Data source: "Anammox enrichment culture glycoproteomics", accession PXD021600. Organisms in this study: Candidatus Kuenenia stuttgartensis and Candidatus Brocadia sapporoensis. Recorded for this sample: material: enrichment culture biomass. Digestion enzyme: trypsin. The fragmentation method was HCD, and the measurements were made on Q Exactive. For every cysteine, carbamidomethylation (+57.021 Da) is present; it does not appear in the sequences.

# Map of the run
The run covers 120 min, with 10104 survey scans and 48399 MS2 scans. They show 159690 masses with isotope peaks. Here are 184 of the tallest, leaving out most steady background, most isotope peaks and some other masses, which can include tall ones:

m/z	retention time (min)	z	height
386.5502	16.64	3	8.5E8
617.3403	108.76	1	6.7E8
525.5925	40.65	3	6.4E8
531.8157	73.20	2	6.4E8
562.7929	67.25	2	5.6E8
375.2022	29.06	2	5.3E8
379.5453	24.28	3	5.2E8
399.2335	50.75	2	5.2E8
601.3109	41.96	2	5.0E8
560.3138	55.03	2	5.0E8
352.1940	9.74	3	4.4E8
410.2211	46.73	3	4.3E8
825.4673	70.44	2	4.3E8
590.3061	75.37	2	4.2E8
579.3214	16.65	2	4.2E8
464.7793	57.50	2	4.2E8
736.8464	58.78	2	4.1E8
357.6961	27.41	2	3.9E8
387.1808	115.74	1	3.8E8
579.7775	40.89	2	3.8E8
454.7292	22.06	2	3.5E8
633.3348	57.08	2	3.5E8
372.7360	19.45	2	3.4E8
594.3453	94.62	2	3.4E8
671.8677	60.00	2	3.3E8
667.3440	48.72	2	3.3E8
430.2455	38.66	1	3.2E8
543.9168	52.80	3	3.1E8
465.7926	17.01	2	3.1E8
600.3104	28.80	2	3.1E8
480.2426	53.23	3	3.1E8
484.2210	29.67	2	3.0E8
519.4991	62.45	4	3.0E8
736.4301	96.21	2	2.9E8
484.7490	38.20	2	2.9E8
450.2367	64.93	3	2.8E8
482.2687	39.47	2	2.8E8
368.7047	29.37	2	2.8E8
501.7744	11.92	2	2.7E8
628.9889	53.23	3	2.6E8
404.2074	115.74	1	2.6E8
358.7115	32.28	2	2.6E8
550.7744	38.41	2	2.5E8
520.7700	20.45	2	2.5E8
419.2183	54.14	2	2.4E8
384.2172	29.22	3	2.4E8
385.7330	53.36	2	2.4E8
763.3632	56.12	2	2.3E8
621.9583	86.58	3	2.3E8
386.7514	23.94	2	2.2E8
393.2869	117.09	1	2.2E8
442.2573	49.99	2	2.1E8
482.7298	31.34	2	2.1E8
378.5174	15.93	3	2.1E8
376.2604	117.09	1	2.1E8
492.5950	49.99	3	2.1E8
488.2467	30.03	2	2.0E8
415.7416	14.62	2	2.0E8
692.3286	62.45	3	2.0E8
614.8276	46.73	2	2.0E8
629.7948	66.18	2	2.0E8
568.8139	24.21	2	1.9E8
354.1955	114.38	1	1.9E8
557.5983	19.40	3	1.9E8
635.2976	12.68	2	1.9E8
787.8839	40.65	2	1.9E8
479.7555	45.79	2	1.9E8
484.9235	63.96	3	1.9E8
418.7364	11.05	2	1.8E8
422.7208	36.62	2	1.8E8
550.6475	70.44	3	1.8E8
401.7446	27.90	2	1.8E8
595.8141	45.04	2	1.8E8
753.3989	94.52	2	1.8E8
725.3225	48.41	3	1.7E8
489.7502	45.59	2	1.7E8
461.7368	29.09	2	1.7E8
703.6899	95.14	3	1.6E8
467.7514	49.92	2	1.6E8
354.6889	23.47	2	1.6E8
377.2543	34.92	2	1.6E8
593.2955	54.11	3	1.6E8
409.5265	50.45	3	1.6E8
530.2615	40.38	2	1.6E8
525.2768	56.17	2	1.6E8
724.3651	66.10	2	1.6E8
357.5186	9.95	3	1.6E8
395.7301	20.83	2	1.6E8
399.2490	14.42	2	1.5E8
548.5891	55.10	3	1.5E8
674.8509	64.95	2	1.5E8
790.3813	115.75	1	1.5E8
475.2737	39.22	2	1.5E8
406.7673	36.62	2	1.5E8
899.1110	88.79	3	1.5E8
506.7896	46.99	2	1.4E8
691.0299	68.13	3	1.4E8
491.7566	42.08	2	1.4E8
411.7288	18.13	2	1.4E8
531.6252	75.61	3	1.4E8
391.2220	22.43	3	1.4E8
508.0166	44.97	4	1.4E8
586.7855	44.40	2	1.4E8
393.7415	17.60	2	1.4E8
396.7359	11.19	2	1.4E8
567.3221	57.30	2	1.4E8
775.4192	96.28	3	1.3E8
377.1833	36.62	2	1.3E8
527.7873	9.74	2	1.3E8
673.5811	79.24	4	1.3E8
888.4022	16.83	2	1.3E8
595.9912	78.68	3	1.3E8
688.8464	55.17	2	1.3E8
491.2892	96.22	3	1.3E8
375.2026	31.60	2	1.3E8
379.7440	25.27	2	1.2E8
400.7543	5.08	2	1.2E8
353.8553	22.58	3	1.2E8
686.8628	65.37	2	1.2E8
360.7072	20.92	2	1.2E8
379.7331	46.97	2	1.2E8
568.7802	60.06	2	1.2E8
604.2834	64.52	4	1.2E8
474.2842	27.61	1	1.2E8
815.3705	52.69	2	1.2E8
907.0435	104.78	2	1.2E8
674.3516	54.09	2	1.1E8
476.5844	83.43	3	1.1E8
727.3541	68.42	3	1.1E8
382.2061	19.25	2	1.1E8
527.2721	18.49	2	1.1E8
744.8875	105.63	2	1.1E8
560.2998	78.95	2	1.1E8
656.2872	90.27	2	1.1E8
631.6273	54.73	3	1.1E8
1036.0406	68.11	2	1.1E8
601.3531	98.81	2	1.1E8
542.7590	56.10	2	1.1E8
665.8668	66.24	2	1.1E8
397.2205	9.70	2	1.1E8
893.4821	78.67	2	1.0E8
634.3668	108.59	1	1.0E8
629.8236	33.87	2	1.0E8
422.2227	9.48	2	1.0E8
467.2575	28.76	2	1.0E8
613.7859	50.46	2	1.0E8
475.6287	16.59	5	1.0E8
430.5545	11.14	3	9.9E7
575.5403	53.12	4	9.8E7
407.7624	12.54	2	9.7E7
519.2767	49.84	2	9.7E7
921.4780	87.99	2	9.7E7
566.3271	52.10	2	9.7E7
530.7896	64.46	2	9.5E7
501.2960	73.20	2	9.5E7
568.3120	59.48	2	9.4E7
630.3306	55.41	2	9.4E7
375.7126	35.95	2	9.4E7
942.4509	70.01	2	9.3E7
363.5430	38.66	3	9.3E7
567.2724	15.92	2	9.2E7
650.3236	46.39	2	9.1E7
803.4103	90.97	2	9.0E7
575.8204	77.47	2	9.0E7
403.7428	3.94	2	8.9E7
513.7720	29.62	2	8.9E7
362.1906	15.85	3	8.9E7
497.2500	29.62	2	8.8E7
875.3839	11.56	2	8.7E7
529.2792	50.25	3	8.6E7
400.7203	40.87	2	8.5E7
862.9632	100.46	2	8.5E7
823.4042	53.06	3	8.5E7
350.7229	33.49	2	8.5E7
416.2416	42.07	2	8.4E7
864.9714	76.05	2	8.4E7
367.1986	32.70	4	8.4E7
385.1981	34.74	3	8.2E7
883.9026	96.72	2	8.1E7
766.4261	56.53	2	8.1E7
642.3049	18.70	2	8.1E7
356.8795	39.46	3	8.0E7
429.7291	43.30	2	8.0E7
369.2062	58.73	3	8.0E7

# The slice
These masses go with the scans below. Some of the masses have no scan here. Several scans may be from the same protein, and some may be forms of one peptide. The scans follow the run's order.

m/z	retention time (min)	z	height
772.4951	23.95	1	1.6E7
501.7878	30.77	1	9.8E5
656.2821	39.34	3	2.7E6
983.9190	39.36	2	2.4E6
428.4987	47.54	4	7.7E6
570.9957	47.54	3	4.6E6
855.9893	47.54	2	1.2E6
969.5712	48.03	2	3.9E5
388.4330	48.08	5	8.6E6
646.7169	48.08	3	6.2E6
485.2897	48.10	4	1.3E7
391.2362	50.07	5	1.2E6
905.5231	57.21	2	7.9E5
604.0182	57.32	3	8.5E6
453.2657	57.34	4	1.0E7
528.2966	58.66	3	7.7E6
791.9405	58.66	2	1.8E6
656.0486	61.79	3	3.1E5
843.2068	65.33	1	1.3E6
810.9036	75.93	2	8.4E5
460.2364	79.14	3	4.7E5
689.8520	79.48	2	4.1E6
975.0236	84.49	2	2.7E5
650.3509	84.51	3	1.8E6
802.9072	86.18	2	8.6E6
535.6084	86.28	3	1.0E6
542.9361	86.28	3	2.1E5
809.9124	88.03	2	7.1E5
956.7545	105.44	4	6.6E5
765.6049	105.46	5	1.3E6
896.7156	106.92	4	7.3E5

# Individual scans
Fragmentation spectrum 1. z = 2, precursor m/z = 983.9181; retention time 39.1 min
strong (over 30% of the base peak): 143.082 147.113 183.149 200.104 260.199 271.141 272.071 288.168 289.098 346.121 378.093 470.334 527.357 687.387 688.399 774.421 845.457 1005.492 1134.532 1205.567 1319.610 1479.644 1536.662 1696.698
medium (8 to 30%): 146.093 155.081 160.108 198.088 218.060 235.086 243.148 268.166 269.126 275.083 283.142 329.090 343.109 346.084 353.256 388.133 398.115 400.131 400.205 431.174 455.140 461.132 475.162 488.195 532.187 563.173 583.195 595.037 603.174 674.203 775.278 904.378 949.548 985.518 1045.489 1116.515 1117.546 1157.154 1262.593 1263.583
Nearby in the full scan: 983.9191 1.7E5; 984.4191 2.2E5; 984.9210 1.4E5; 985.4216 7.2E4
Annotated peaks:
147.113  y1 +K
260.199  y2 +L
470.334  y4 +PI
527.357  y5 +G
687.387  y6 +C
774.421  y7 +S
845.457  y8 +A
1005.492  y9 +C
1134.532  y10 +E
1205.567  y11 +A
1262.593  y12 +G
1319.610  y13 +G
1479.644  y14 +C
1536.662  y15 +G
1696.698  y16 +C
143.082  b2 +AA
271.141  b3 +Q
431.174  b4 +C
488.195  b5 +G
1116.515  y10-18
904.378  y17-17^2
243.148  a3
155.081  GP internal
200.104  AQ internal
218.060  CG internal
268.166  GPI internal
275.083  GCG internal
289.098  QC internal
346.121  QCG internal
378.093  CGC internal
Peptide call: AAQCGCGGAECASCGPILK
Match confidence: confident
Source protein: Elongation factor Tu (tufA, Q1Q123, Kuenenia stuttgartiensis)

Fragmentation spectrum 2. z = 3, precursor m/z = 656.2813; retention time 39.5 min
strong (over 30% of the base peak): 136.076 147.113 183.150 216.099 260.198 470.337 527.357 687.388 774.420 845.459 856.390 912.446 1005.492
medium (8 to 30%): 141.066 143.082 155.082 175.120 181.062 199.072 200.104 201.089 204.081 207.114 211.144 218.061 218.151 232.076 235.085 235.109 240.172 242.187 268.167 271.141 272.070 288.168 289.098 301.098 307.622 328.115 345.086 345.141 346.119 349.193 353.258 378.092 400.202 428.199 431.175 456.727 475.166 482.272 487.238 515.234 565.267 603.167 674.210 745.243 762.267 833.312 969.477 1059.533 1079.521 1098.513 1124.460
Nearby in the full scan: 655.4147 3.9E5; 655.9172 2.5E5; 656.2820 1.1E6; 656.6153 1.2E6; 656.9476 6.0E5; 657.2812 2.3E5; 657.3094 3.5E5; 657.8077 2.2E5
Same neutral mass as scan 1, at another charge and at about the same time. Shared peaks include that scan's y1, y2, y4, y5, y6, y7, y8 and y9.
Annotated peaks:
147.113  y1 +K
260.198  y2 +L
470.337  y4 +PI
527.357  y5 +G
687.388  y6 +C
774.420  y7 +S
845.459  y8 +A
1005.492  y9 +C
143.082  b2 +AA
271.141  b3 +Q
431.175  b4 +C
762.267  b8
833.312  b9 +A
242.187  y2-18
745.243  b8-17
268.167  GPI internal
346.119  QCG internal
378.092  CGC internal
428.199  CGPI internal
Peptide call: AAQCGCGGAECASCGPILK
Match confidence: confident
Source protein: Elongation factor Tu (tufA, Q1Q123, Kuenenia stuttgartiensis)

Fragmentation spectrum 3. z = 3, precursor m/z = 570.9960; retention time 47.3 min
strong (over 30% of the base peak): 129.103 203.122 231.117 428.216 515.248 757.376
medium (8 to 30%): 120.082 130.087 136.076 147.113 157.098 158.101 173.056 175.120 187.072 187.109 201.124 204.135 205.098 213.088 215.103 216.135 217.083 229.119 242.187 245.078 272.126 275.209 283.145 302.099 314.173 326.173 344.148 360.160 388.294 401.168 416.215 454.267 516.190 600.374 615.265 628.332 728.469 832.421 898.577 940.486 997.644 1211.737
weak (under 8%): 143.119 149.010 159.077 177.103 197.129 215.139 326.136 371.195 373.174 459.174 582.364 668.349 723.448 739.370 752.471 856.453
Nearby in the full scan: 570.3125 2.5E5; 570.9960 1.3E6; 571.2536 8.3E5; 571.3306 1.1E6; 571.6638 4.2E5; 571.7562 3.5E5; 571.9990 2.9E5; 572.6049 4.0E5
Annotated peaks:
147.113  y1 +K
275.209  y2 +K
388.294  y3 +I
600.374  y5 +PD
728.469  y6 +K
898.577  y8 +GI
997.644  y9 +V
1211.737  y11 +DV
157.098  b2 +VG
272.126  b3 +D
401.168  b4 +E
615.265  b6 +VD
130.087  y1-17
582.364  y5-18
129.103  a2
373.174  a4
302.099  GDE internal
314.173  VDV internal
326.136  DEV-18 internal
326.173  PDI internal
344.148  DEV internal
371.195  DVVG internal
454.267  IKPD internal
459.174  DEVD internal
Peptide call: VGDEVDVVGIKPDIKK
Match confidence: confident
Source protein: Elongation factor Tu (tufA, Q1Q123, Kuenenia stuttgartiensis)

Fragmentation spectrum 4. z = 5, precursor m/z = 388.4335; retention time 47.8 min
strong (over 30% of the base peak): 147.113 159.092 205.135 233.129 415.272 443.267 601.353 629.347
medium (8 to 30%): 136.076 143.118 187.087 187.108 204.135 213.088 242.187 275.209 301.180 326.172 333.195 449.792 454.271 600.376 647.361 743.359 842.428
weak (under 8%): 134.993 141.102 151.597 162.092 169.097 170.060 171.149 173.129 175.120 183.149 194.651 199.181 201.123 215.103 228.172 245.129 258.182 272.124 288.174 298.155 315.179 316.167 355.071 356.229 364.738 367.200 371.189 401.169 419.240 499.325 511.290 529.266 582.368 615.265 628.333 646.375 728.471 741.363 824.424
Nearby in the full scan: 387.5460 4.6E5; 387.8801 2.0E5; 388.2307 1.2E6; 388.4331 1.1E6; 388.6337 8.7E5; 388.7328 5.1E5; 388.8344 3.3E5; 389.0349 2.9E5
Compared with scan 3, this peptide measures about 227.16 Da heavier. Recurring here: that scan's y1, y2, y5 and y6. Shifted by that mass: scan 3's b4 to 628.333 (b6 here), b6 to 842.428 (b8 here).
Annotated peaks:
147.113  y1 +K
275.209  y2 +K
194.651  y3^2 +I
600.376  y5 +PD
728.471  y6 +K
364.738  y6^2
449.792  y8^2 +GI
499.325  y9^2 +V
228.172  b2 +VK
628.333  b6
842.428  b8 +VD
258.182  y2-17
582.368  y5-18
356.229  y6-17^2
824.424  b8-18
272.124  VGD internal
326.172  PDI internal
401.169  VGDE internal
454.271  IKPD internal
Peptide call: VKVGDEVDVVGIKPDIKK
Match confidence: confident
Source protein: Elongation factor Tu (tufA, Q1Q123, Kuenenia stuttgartiensis)

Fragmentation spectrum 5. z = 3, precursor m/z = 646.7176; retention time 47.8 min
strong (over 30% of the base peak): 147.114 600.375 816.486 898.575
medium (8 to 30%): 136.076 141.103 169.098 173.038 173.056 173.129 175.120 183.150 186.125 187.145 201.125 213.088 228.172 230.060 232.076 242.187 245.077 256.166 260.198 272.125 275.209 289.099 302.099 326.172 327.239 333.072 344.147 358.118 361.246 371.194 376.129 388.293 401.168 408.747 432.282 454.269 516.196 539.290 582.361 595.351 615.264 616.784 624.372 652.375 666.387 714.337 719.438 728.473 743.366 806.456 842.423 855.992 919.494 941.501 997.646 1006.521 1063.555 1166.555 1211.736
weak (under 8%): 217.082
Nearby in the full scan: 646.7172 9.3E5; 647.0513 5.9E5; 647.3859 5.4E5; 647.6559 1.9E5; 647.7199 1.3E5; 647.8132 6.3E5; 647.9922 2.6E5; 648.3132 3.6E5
The same neutral mass as scan 4, at another charge and at about the same time. Recurring here: scan 4's b2, b8, y1, y2, y5 and y6.
Annotated peaks:
147.114  y1 +K
275.209  y2 +K
388.293  y3 +I
600.375  y5 +PD
728.473  y6 +K
898.575  y8 +GI
997.646  y9 +V
1211.736  y11 +DV
806.456  y15^2
855.992  y16^2 +V
228.172  b2 +VK
327.239  b3 +V
842.423  b8
941.501  b9 +V
582.361  y5-18
256.166  VVG internal
272.125  VGD internal
302.099  GDE internal
326.172  PDI internal
344.147  DEV internal
371.194  DVVG internal
401.168  VGDE internal
454.269  IKPD internal
Peptide call: VKVGDEVDVVGIKPDIKK
Match confidence: confident
Source protein: Elongation factor Tu (tufA, Q1Q123, Kuenenia stuttgartiensis)

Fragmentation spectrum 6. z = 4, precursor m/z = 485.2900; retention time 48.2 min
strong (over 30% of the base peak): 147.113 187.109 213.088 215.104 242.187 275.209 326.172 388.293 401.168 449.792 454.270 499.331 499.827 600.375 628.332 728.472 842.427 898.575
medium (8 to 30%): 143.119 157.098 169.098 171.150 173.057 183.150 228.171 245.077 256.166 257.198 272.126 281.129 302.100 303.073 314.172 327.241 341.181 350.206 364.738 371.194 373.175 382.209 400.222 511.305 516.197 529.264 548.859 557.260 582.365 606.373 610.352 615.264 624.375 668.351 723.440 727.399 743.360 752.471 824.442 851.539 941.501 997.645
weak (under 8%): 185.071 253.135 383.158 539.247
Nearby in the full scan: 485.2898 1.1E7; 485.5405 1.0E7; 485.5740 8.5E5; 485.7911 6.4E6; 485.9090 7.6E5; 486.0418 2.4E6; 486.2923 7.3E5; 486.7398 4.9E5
The same neutral mass as scan 5, at another charge and at about the same time. The peaks in common include scan 5's b9, y1, y2, y3, y5, y6, y8 and y9.
Annotated peaks:
147.113  y1 +K
275.209  y2 +K
388.293  y3 +I
600.375  y5 +PD
728.472  y6 +K
364.738  y6^2
898.575  y8 +GI
449.792  y8^2
997.645  y9 +V
548.859  y10^2 +V
606.373  y11^2 +D
228.171  b2 +VK
327.241  b3 +V
628.332  b6 +GDE
727.399  b7 +V
842.427  b8 +D
941.501  b9 +V
257.198  y2-18
582.365  y5-18
157.098  VG internal
173.057  GD internal
187.109  VD-28 internal
213.088  PD internal
215.104  VD internal
242.187  IK internal
245.077  DE internal
256.166  VVG internal
272.126  VGD internal
302.100  GDE internal
314.172  VDV internal
326.172  PDI internal
341.181  KPD internal
371.194  DVVG internal
400.222  KVGD internal
401.168  VGDE internal
454.270  IKPD internal
Peptide call: VKVGDEVDVVGIKPDIKK
Match confidence: confident
Source protein: Elongation factor Tu (tufA, Q1Q123, Kuenenia stuttgartiensis)

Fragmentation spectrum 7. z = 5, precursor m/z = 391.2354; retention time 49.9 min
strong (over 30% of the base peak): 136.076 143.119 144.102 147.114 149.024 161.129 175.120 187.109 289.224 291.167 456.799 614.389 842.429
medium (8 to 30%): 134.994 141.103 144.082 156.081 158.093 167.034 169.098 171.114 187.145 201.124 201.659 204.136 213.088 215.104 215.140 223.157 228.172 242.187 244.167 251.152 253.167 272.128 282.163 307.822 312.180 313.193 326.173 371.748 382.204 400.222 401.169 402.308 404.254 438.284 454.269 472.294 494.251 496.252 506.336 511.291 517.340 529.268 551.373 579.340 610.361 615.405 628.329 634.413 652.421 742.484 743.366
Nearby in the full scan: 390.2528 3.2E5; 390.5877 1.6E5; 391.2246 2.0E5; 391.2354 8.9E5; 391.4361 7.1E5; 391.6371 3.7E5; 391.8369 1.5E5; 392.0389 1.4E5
Relative to scan 4, this peptide measures about 14.01 Da heavier. Recurring here: scan 4's b2, b6 and b8. Shifted by that mass, divided by the ion's charge: that scan's y1 to 161.129, y2 to 289.224, y3^2 to 201.659, y5 to 614.389, y6 to 742.484.
Annotated peaks:
161.129  y1 +K(+14.02)
289.224  y2 +K
402.308  y3 +I
201.659  y3^2
517.340  y4 +D
614.389  y5 +P
742.484  y6 +K
371.748  y6^2
456.799  y8^2 +GI
506.336  y9^2 +V
228.172  b2 +VK
628.329  b6
842.429  b8 +VD
143.119  y1-18
144.102  y1-17
272.128  VGD internal
326.173  PDI internal
400.222  KVGD internal
401.169  VGDE internal
454.269  IKPD internal
Peptide call: VKVGDEVDVVGIKPDIKK(+14.02)
Match confidence: tentative
Alternatives: VKVGDEVDVVGIKPDIK(+14.02)K, doubtful
Source protein: Elongation factor Tu (tufA, Q1Q123, Kuenenia stuttgartiensis)

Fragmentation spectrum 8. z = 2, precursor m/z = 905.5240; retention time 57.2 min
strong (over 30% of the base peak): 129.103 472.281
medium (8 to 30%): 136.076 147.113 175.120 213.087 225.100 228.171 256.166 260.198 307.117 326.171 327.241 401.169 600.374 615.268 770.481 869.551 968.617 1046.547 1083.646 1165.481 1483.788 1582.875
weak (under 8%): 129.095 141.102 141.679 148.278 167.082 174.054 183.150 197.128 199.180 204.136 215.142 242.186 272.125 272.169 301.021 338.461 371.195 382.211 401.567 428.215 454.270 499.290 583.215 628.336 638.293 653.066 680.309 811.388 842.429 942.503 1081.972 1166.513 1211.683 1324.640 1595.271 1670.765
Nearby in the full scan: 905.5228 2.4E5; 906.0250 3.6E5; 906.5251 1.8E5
Relative to scan 6, the neutral mass is about 128.10 Da lighter. Recurring here: scan 6's b2, b3, b6, b8 and y1. Moved by the same mass: scan 6's y3 to 260.198 (y2 here), y5 to 472.281 (y4 here), y6 to 600.374 (y5 here), y8 to 770.481 (y7 here), y9 to 869.551 (y8 here).
Annotated peaks:
147.113  y1 +K
260.198  y2 +I
472.281  y4 +PD
600.374  y5 +K
770.481  y7 +GI
869.551  y8 +V
968.617  y9 +V
1083.646  y10 +D
1582.875  y15
228.171  b2 +VK
327.241  b3 +V
499.290  b5 +GD
628.336  b6 +E
842.429  b8 +VD
129.103  y1-18
242.186  y2-18
454.270  y4-18
256.166  VVG internal
272.125  VGD internal
326.171  PDI internal
371.195  DVVG internal
401.169  VGDE internal
Peptide call: VKVGDEVDVVGIKPDIK
Match confidence: confident
Source protein: Elongation factor Tu (tufA, Q1Q123, Kuenenia stuttgartiensis)

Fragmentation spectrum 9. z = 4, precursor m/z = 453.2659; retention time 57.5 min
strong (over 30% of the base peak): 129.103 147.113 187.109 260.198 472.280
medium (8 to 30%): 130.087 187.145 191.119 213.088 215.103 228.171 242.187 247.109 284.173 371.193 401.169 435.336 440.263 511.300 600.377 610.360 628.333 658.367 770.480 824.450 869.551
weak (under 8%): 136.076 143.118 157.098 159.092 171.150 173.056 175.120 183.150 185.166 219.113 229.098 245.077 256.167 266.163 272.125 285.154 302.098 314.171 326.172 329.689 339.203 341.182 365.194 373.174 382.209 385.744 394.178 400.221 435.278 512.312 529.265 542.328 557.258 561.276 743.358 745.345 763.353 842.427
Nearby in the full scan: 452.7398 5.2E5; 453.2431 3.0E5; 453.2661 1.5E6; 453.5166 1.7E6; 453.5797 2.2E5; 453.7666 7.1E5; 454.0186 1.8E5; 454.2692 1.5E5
Same neutral mass as scan 8, at another charge and at about the same time. Recurring here: scan 8's b6, b8, y1, y2, y4, y5, y7 and y8.
Annotated peaks:
147.113  y1 +K
260.198  y2 +I
472.280  y4 +PD
600.377  y5 +K
770.480  y7 +GI
385.744  y7^2
869.551  y8 +V
435.278  y8^2
542.328  y10^2 +DV
228.171  b2 +VK
628.333  b6
842.427  b8 +VD
129.103  y1-18
130.087  y1-17
242.187  y2-18
256.167  VVG internal
272.125  VGD internal
302.098  GDE internal
314.171  VDV internal
326.172  PDI internal
341.182  KPD internal
371.193  DVVG internal
400.221  KVGD internal
401.169  VGDE internal
Peptide call: VKVGDEVDVVGIKPDIK
Match confidence: confident
Source protein: Elongation factor Tu (tufA, Q1Q123, Kuenenia stuttgartiensis)

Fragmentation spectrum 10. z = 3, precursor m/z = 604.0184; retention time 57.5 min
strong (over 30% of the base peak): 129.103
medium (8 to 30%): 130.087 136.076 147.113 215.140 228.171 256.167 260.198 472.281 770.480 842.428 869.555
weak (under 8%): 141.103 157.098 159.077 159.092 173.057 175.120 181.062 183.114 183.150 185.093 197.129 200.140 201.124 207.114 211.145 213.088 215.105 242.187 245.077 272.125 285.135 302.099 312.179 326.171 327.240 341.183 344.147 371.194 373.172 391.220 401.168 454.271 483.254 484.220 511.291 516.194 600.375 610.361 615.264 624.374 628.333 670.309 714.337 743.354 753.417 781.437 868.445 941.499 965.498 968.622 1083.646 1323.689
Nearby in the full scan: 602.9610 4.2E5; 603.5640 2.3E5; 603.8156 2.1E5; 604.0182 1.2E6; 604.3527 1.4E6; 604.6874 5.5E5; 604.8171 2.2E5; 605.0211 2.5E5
The same neutral mass as scan 8, at another charge and at about the same time. Shared peaks include scan 8's y1, y2, y4, y5, y7, y8, y9 and y10.
Annotated peaks:
147.113  y1 +K
260.198  y2 +I
472.281  y4 +PD
600.375  y5 +K
770.480  y7 +GI
869.555  y8 +V
968.622  y9 +V
1083.646  y10 +D
228.171  b2 +VK
327.240  b3 +V
628.333  b6 +GDE
842.428  b8 +VD
941.499  b9 +V
129.103  y1-18
130.087  y1-17
242.187  y2-18
454.271  y4-18
211.145  b2-17
256.167  VVG internal
272.125  VGD internal
302.099  GDE internal
326.171  PDI internal
341.183  KPD internal
344.147  DEV internal
371.194  DVVG internal
401.168  VGDE internal
Peptide call: VKVGDEVDVVGIKPDIK
Match confidence: confident
Source protein: Elongation factor Tu (tufA, Q1Q123, Kuenenia stuttgartiensis)

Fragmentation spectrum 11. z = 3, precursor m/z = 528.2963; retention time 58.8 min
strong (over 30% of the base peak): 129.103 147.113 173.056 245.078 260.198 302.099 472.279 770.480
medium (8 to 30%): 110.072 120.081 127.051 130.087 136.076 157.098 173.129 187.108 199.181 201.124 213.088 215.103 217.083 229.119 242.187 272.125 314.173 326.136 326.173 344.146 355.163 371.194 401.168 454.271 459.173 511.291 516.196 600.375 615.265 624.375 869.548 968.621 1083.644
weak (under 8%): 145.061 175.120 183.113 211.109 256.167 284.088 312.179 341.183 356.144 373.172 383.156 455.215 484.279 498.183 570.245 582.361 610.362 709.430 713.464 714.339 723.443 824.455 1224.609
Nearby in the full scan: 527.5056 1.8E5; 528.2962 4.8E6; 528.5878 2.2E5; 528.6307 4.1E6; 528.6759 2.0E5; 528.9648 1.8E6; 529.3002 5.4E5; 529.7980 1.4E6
Against scan 3, this peptide measures about 128.10 Da lighter. Recurring here: that scan's b2, b3, b4, b6 and y1. Moved by the same mass: that scan's y3 to 260.198 (y2 here), y5 to 472.279 (y4 here), y6 to 600.375 (y5 here), y8 to 770.480 (y7 here), y9 to 869.548 (y8 here).
Annotated peaks:
147.113  y1 +K
260.198  y2 +I
472.279  y4 +PD
600.375  y5 +K
713.464  y6 +I
770.480  y7 +G
869.548  y8 +V
968.621  y9 +V
1083.644  y10 +D
157.098  b2 +VG
272.125  b3 +D
401.168  b4 +E
615.265  b6 +VD
714.339  b7 +V
130.087  y1-17
242.187  y2-18
454.271  y4-18
582.361  y5-18
383.156  b4-18
129.103  a2
373.172  a4
145.061  GD-28 internal
173.056  GD internal
187.108  VD-28 internal
201.124  EV-28 internal
211.109  EV-18 internal
213.088  PD internal
215.103  VD internal
217.083  DE-28 internal
229.119  EV internal
245.078  DE internal
256.167  VVG internal
284.088  GDE-18 internal
302.099  GDE internal
314.173  VDV internal
326.136  DEV-18 internal
326.173  PDI internal
341.183  KPD internal
344.146  DEV internal
371.194  DVVG internal
459.173  DEVD internal
Peptide call: VGDEVDVVGIKPDIK
Match confidence: confident
Source protein: Elongation factor Tu (tufA, Q1Q123, Kuenenia stuttgartiensis)

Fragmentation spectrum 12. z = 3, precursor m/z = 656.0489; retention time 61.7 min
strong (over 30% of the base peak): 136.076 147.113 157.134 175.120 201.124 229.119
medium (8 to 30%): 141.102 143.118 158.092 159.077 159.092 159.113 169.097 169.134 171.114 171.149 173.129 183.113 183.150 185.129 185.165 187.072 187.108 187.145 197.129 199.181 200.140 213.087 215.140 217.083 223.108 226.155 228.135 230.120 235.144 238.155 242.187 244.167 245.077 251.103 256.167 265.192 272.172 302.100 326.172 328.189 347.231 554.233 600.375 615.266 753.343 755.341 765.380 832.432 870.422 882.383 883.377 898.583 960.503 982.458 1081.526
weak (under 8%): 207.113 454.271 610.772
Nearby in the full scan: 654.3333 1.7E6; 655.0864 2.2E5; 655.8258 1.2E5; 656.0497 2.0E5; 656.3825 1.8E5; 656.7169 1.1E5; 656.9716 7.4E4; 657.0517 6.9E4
Annotated peaks:
147.113  y1 +K
600.375  y5
898.583  y8 +GIK
256.167  b2 +(+27.99)-VK
870.422  b8
238.155  b2-18
Peptide call: (+27.99)-VKVGDEVDVVGIKPDIKK
Match confidence: doubtful
Source protein: Elongation factor Tu (tufA, Q1Q123, Kuenenia stuttgartiensis), if the peptide is right

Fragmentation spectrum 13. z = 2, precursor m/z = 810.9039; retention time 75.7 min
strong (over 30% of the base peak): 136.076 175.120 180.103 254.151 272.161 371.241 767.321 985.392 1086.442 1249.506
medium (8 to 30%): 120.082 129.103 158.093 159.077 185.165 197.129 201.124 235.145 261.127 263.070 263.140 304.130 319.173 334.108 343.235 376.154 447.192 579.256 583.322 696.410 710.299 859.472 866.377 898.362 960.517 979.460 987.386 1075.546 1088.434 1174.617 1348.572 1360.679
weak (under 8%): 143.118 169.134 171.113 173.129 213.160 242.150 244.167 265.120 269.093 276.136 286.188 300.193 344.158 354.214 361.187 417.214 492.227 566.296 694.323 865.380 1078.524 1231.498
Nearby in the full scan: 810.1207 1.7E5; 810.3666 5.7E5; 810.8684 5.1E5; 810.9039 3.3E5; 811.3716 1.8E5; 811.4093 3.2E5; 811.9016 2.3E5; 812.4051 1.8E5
Annotated peaks:
175.120  y1 +R
371.241  y3 +PV
583.322  y5 +PD
696.410  y6 +I
859.472  y7 +Y
960.517  y8 +T
1075.546  y9 +D
1174.617  y10 +V
1360.679  y12 +DA
261.127  b2 +LM(+15.99)
376.154  b3 +D
447.192  b4 +A
158.093  y1-17
354.214  y3-17
566.296  y5-17
197.129  b2-64
334.108  M(+15.99)DA internal
136.076  Y immonium
Peptide call: LM(+15.99)DAVDTYIPDPVR
Match confidence: confident
Source protein: Elongation factor Tu (tufA, Q1Q123, Kuenenia stuttgartiensis)
Another precursor seems to contribute: ASIVYTSMGMSMADR, 2+, precursor 810.37. Ions: b2 159.077, b3 272.161, y3 361.187, y4 492.227, y5 579.256, y6 710.299, y7 767.321, y8 898.362, y9 985.392, y10 1086.442, y11 1249.506, y12 1348.572

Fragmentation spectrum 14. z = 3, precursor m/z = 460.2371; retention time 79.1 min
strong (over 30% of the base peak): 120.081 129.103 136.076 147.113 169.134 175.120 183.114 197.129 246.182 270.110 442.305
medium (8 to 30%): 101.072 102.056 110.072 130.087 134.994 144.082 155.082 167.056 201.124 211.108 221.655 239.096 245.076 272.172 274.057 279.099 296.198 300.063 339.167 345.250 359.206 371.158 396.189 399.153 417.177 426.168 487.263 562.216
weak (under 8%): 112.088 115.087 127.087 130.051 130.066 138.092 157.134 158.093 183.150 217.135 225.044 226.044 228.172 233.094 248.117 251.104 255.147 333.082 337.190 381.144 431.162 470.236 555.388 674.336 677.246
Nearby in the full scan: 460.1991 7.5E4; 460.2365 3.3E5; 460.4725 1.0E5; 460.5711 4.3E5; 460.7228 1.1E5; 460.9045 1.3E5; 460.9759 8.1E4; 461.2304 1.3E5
Annotated peaks:
147.113  y1 +K
246.182  y2 +V
345.250  y3 +V
442.305  y4 +P
221.655  y4^2
555.388  y5 +I
279.099  b2 +YD
426.168  b3 +F
129.103  y1-18
130.087  y1-17
228.172  y2-18
251.104  a2
270.110  PGD internal
296.198  PVV internal
399.153  PGDE internal
417.177  DFPG internal
102.056  E immonium
120.081  F immonium
136.076  Y immonium
Peptide call: YDFPGDEIPVVK
Match confidence: confident
Source protein: Elongation factor Tu (tufA, Q1Q123, Kuenenia stuttgartiensis)

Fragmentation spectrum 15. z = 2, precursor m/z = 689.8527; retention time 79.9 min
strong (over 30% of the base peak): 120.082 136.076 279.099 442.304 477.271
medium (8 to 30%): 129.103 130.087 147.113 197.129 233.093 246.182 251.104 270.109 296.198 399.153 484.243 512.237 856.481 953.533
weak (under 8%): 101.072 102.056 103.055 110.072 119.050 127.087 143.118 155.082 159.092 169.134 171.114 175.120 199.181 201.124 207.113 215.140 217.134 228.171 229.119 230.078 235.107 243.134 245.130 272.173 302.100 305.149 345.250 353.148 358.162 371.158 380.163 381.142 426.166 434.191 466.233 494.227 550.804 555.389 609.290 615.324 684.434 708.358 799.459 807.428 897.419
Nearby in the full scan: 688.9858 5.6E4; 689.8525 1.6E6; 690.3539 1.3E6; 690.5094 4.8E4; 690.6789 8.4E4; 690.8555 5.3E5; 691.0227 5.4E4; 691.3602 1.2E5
Same neutral mass as scan 14, in a different charge state. Recurring here: that scan's b2, b3, y1, y2, y3, y4 and y5.
Annotated peaks:
147.113  y1 +K
246.182  y2 +V
345.250  y3 +V
442.304  y4 +P
555.389  y5 +I
684.434  y6 +E
799.459  y7 +D
856.481  y8 +G
953.533  y9 +P
477.271  y9^2
550.804  y10^2 +F
279.099  b2 +YD
426.166  b3 +F
129.103  y1-18
130.087  y1-17
228.171  y2-18
251.104  a2
127.087  PG-28 internal
155.082  PG internal
169.134  PV-28 internal
197.129  PV internal
215.140  EI-28 internal
217.134  FP-28 internal
243.134  EI internal
245.130  FP internal
270.109  PGD internal
296.198  PVV internal
302.100  GDE internal
358.162  DEI internal
399.153  PGDE internal
512.237  PGDEI internal
609.290  PGDEIP internal
102.056  E immonium
120.082  F immonium
136.076  Y immonium
Peptide call: YDFPGDEIPVVK
Match confidence: confident
Source protein: Elongation factor Tu (tufA, Q1Q123, Kuenenia stuttgartiensis)

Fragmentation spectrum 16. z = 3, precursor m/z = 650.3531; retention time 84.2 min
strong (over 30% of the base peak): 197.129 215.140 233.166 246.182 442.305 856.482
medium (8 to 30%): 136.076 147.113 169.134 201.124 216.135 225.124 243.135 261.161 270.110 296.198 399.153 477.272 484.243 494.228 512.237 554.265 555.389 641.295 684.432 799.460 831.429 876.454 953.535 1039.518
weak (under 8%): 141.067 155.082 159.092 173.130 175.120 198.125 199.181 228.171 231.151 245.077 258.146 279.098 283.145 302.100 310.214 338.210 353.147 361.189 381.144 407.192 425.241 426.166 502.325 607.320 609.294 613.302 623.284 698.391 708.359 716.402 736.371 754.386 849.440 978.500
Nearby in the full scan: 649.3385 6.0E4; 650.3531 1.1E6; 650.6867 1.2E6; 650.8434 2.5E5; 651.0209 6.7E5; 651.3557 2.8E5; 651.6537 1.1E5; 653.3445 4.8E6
Against scan 15, the neutral mass is about 570.35 Da heavier. The peaks in common include scan 15's y2, y4, y5, y6, y7, y8, y9 and y9^2. Moved by the same mass: that scan's b2 to 849.440 (b7 here).
Annotated peaks:
147.113  y1 +K
246.182  y2 +V
173.130  y3^2 +V
442.305  y4 +P
555.389  y5 +I
684.432  y6 +E
799.460  y7 +D
856.482  y8 +G
953.535  y9 +P
477.272  y9^2
243.135  b2 +EL
849.440  b7
228.171  y2-18
225.124  b2-18
338.210  b3-18
425.241  b4-18
716.402  b6-18
831.429  b7-18
978.500  b8-18
215.140  a2
155.082  PG internal
169.134  PV-28 internal
197.129  PV internal
198.125  SK-18 internal
201.124  LS internal
216.135  SK internal
245.077  DE internal
270.110  PGD internal
279.098  YD internal
296.198  PVV internal
302.100  GDE internal
310.214  IPV internal
399.153  PGDE internal
407.192  KYD internal
426.166  YDF internal
494.228  SKYD internal
512.237  PGDEI internal
554.265  KYDF internal
609.294  PGDEIP internal
136.076  Y immonium
Peptide call: ELLSKYDFPGDEIPVVK
Match confidence: confident
Source protein: Elongation factor Tu (tufA, Q1Q123, Kuenenia stuttgartiensis)

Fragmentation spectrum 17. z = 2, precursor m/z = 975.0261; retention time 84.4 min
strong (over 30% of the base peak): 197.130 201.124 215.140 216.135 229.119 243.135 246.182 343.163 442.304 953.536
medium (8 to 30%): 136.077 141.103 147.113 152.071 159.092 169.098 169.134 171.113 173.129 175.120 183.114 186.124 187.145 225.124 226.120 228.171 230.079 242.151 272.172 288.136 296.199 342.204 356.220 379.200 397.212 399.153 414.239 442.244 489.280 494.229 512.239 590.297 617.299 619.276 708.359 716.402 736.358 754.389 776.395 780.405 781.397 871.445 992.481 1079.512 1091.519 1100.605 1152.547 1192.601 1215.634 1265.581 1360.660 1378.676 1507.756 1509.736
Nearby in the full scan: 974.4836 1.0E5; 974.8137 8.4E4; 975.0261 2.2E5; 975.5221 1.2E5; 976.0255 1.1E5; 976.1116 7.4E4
The same neutral mass as scan 16, in a different charge state and at about the same time. Shared peaks include scan 16's b2, y1, y2, y4 and y9.
Annotated peaks:
147.113  y1 +K
246.182  y2 +V
442.304  y4 +PV
953.536  y9
1100.605  y10 +F
1215.634  y11 +D
243.135  b2 +EL
356.220  b3 +L
228.171  y2-18
225.124  b2-18
716.402  b6-18
215.140  a2
296.199  PVV internal
379.200  SKY internal
399.153  PGDE internal
494.229  SKYD internal
512.239  PGDEI internal
136.077  Y immonium
Peptide call: ELLSKYDFPGDEIPVVK
Match confidence: confident
Source protein: Elongation factor Tu (tufA, Q1Q123, Kuenenia stuttgartiensis)

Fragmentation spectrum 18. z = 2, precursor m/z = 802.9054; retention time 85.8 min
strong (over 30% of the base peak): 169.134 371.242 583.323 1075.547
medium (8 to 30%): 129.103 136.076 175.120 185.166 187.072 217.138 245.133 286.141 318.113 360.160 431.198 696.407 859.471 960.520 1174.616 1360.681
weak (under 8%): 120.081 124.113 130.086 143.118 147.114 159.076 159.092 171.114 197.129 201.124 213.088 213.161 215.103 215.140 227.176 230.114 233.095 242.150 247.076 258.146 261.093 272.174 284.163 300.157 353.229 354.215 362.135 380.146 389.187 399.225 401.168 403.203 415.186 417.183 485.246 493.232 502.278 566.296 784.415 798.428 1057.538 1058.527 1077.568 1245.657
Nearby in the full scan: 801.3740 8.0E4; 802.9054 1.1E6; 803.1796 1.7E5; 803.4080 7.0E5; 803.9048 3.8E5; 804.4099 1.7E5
Compared with scan 13, the neutral mass is about 16.00 Da lighter. Recurring here: that scan's y3, y5, y6, y7, y8, y9, y10 and y12. Moved by the same mass: scan 13's b2 to 245.133, b3 to 360.160, b4 to 431.198.
Annotated peaks:
175.120  y1 +R
371.242  y3 +PV
583.323  y5 +PD
696.407  y6 +I
859.471  y7 +Y
960.520  y8 +T
1075.547  y9 +D
1174.616  y10 +V
1245.657  y11 +A
1360.681  y12 +D
245.133  b2 +LM
360.160  b3 +D
431.198  b4 +A
353.229  y3-18
354.215  y3-17
566.296  y5-17
1057.538  y9-18
1058.527  y9-17
217.138  a2
403.203  a4
143.118  AV-28 internal
159.076  DA-28 internal
169.134  PV-28 internal
171.114  AV internal
187.072  DA internal
197.129  PV internal
213.088  PD internal
215.103  VD internal
247.076  MD internal
286.141  DAV internal
318.113  MDA internal
362.135  DTY-18 internal
380.146  DTY internal
401.168  DAVD internal
417.183  MDAV internal
493.232  DTYI internal
136.076  Y immonium
Peptide call: LMDAVDTYIPDPVR
Match confidence: confident
Source protein: Elongation factor Tu (tufA, Q1Q123, Kuenenia stuttgartiensis)

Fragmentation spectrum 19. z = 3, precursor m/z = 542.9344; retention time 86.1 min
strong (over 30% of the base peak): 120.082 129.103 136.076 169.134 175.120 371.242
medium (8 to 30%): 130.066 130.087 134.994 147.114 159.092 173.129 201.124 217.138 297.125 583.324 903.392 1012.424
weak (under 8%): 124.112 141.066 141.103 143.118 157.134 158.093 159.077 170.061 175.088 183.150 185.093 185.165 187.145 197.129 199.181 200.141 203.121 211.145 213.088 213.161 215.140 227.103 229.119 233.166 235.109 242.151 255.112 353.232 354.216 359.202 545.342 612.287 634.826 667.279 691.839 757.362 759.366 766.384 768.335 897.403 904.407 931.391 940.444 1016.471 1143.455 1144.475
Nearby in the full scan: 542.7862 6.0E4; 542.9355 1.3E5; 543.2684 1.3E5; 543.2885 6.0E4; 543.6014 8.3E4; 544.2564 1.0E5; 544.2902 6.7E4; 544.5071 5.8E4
Relative to scan 18, this peptide measures about 21.99 Da heavier. The peaks in common include scan 18's y1, y3 and y5.
Annotated peaks:
175.120  y1 +R
371.242  y3 +PV
583.324  y5 +PD
691.839  y12^2
757.362  y13^2 +M
667.279  b6
768.335  b7 +T
931.391  b8 +Y
158.093  y1-17
353.232  y3-18
354.216  y3-17
217.138  a2
903.392  a8
136.076  Y immonium
Peptide call: LMDAVDTYIPDPVR + a sodium ion in place of a proton (+21.982 Da) (site open)
Match confidence: fairly confident
Source protein: Elongation factor Tu (tufA, Q1Q123, Kuenenia stuttgartiensis)

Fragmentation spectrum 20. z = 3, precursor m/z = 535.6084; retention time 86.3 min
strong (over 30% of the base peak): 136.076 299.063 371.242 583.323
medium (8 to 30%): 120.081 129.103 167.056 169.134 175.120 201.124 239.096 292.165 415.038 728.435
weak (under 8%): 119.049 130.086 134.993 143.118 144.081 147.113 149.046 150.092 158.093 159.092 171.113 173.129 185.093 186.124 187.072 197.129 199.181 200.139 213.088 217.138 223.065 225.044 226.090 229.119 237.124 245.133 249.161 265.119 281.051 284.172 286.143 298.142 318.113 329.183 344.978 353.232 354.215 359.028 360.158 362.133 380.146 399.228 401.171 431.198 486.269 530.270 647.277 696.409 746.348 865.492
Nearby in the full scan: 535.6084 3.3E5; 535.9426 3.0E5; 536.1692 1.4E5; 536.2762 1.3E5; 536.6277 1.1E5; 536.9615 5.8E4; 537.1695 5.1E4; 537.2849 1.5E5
Same neutral mass as scan 18, at another charge and at about the same time. The peaks in common include scan 18's b2, b3, b4, y1, y3, y5 and y6.
Annotated peaks:
175.120  y1 +R
371.242  y3 +PV
186.124  y3^2
486.269  y4 +D
583.323  y5 +P
292.165  y5^2
696.409  y6 +I
245.133  b2 +LM
360.158  b3 +D
431.198  b4 +A
530.270  b5 +V
746.348  b7 +DT
158.093  y1-17
353.232  y3-18
354.215  y3-17
217.138  a2
143.118  AV-28 internal
169.134  PV-28 internal
171.113  AV internal
185.093  PD-28 internal
187.072  DA internal
197.129  PV internal
213.088  PD internal
237.124  TY-28 internal
265.119  TY internal
286.143  DAV internal
318.113  MDA internal
362.133  DTY-18 internal
380.146  DTY internal
401.171  DAVD internal
136.076  Y immonium
Peptide call: LMDAVDTYIPDPVR
Match confidence: confident
Source protein: Elongation factor Tu (tufA, Q1Q123, Kuenenia stuttgartiensis)

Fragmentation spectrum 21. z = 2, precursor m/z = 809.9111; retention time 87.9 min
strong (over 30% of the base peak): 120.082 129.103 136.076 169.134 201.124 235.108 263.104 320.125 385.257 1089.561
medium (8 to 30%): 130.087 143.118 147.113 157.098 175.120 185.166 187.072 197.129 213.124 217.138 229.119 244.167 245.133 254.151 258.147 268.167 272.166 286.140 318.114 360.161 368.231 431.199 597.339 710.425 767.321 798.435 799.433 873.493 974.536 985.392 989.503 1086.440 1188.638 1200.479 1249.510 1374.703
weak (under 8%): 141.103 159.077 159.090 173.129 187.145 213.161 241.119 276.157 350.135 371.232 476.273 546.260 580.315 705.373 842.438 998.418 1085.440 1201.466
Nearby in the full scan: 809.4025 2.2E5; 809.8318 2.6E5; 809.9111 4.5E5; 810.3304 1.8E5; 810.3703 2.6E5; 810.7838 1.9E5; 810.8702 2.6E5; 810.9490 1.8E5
Annotated peaks:
385.257  y3 +PVR(+14.02)
597.339  y5 +PD
710.425  y6 +I
873.493  y7 +Y
974.536  y8 +T
1089.561  y9 +D
1188.638  y10 +V
1374.703  y12 +DA
245.133  b2 +LM
360.161  b3 +D
431.199  b4 +A
368.231  y3-17
580.315  y5-17
217.138  a2
286.140  DAV internal
318.114  MDA internal
136.076  Y immonium
Peptide call: LMDAVDTYIPDPVR(+14.02)
Match confidence: doubtful
Source protein: Elongation factor Tu (tufA, Q1Q123, Kuenenia stuttgartiensis), if the peptide is right

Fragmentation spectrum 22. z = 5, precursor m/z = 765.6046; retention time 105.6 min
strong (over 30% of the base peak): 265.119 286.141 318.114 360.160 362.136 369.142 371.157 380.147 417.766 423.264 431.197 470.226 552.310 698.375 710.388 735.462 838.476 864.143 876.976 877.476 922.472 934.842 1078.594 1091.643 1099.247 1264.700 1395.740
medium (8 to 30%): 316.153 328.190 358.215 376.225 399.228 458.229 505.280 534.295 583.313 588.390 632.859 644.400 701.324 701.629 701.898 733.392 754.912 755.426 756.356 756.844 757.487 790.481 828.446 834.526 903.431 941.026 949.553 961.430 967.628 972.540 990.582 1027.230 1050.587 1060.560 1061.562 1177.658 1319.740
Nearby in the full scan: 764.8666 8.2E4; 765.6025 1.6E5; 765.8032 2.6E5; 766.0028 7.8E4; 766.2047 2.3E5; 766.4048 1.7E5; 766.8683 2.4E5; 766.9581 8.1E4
Annotated peaks:
588.390  y5
735.462  y6 +F
834.526  y7 +V
417.766  y7^2
949.553  y8 +D
1078.594  y9 +E
1177.658  y10 +V
1264.700  y11 +S
632.859  y11^2
1395.740  y12 +M
698.375  y12^2
754.912  y13^2 +L
828.446  y14^2 +F
876.976  y15^2 +P
941.026  y16^2 +K
864.143  y22^3
934.842  y24^3 +PD
972.540  y25^3 +I
1060.560  y27^3 +TY
360.160  b3 +LMD
431.197  b4 +A
1061.562  y9-17
286.141  DAV internal
316.153  VDT internal
318.114  MDA internal
358.215  PFL internal
362.136  DTY-18 internal
380.147  DTY internal
710.388  PVREID internal
877.476  y15^2 M+1
Peptide call: LMDAVDTYIPDPVREIDKPFLMSVEDVFSIK(+14.02)GR(+14.02)
Match confidence: fairly confident
Source protein: Elongation factor Tu (tufA, Q1Q123, Kuenenia stuttgartiensis)

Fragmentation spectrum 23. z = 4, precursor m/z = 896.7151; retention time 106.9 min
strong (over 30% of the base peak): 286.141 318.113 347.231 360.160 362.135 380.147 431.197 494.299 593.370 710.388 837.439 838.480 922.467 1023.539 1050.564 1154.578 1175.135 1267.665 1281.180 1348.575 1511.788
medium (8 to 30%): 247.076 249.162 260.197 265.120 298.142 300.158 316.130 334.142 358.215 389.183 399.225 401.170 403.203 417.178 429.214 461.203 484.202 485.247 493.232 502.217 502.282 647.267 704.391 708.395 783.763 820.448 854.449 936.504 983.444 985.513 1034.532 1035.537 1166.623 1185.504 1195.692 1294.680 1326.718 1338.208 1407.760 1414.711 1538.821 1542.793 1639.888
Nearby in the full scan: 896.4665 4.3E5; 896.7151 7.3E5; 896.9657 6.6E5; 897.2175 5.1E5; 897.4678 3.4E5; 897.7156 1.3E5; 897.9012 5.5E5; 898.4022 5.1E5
Annotated peaks:
260.197  y2 +IK
347.231  y3 +S
494.299  y4 +F
593.370  y5 +V
708.395  y6 +D
837.439  y7 +E
936.504  y8 +V
1023.539  y9 +S
1154.578  y10 +M
1267.665  y11 +L
1511.788  y13 +PF
1639.888  y14 +K
820.448  y14^2
1175.135  y20^2
783.763  y20^3
1281.180  y22^2 +PD
854.449  y22^3
360.160  b3 +LMD
431.197  b4 +A
1166.623  y20-17^2
403.203  a4
247.076  MD internal
265.120  TY internal
286.141  DAV internal
318.113  MDA internal
358.215  PFL internal
362.135  DTY-18 internal
380.147  DTY internal
401.170  DAVD internal
493.232  DTYI internal
710.388  PVREID internal
Peptide call: LMDAVDTYIPDPVREIDKPFLMSVEDVFSIK picked at isotope +1
Match confidence: confident
Source protein: Elongation factor Tu (tufA, Q1Q123, Kuenenia stuttgartiensis)

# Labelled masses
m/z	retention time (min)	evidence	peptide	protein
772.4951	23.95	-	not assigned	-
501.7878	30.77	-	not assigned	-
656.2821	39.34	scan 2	AAQCGCGGAECASCGPILK	tufA
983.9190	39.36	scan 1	AAQCGCGGAECASCGPILK	tufA
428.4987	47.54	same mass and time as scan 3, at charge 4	VGDEVDVVGIKPDIKK	tufA
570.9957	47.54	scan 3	VGDEVDVVGIKPDIKK	tufA
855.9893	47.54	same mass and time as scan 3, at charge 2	VGDEVDVVGIKPDIKK	tufA
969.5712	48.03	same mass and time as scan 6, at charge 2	VKVGDEVDVVGIKPDIKK	tufA
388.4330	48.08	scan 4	VKVGDEVDVVGIKPDIKK	tufA
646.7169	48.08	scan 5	VKVGDEVDVVGIKPDIKK	tufA
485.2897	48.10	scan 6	VKVGDEVDVVGIKPDIKK	tufA
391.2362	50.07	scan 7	VKVGDEVDVVGIKPDIKK(+14.02) (site uncertain)	tufA
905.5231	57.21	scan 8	VKVGDEVDVVGIKPDIK	tufA
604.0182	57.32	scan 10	VKVGDEVDVVGIKPDIK	tufA
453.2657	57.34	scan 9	VKVGDEVDVVGIKPDIK	tufA
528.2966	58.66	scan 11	VGDEVDVVGIKPDIK	tufA
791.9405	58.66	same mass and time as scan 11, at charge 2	VGDEVDVVGIKPDIK	tufA
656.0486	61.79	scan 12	(+27.99)-VKVGDEVDVVGIKPDIKK (only a guess)	tufA, if the peptide is right
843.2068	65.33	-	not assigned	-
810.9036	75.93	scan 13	LM(+15.99)DAVDTYIPDPVR	tufA
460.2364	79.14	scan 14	YDFPGDEIPVVK	tufA
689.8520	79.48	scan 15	YDFPGDEIPVVK	tufA
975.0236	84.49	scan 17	ELLSKYDFPGDEIPVVK	tufA
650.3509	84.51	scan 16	ELLSKYDFPGDEIPVVK	tufA
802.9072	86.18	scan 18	LMDAVDTYIPDPVR	tufA
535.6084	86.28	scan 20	LMDAVDTYIPDPVR	tufA
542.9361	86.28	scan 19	LMDAVDTYIPDPVR, carrying a sodium ion in place of a proton (+21.982 Da) at an undetermined site	tufA
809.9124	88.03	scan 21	LMDAVDTYIPDPVR(+14.02) (only a guess)	tufA, if the peptide is right
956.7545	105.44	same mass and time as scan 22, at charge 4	LMDAVDTYIPDPVREIDKPFLMSVEDVFSIK(+14.02)GR(+14.02)	tufA
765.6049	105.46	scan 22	LMDAVDTYIPDPVREIDKPFLMSVEDVFSIK(+14.02)GR(+14.02)	tufA
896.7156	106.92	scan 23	LMDAVDTYIPDPVREIDKPFLMSVEDVFSIK picked at isotope +1	tufA

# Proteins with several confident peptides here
- Scans 1, 2, 3, 4, 5, 6, 7, 8, 9, 10, 11, 13, 14, 15, 16, 17, 18, 19, 20, 22 and 23: 10 peptides of Elongation factor Tu (tufA, Q1Q123, Kuenenia stuttgartiensis). These scans cover residues 156-172, 178-229 and 242-259 of its 400 residues. Scans 12 and 21 may belong here too.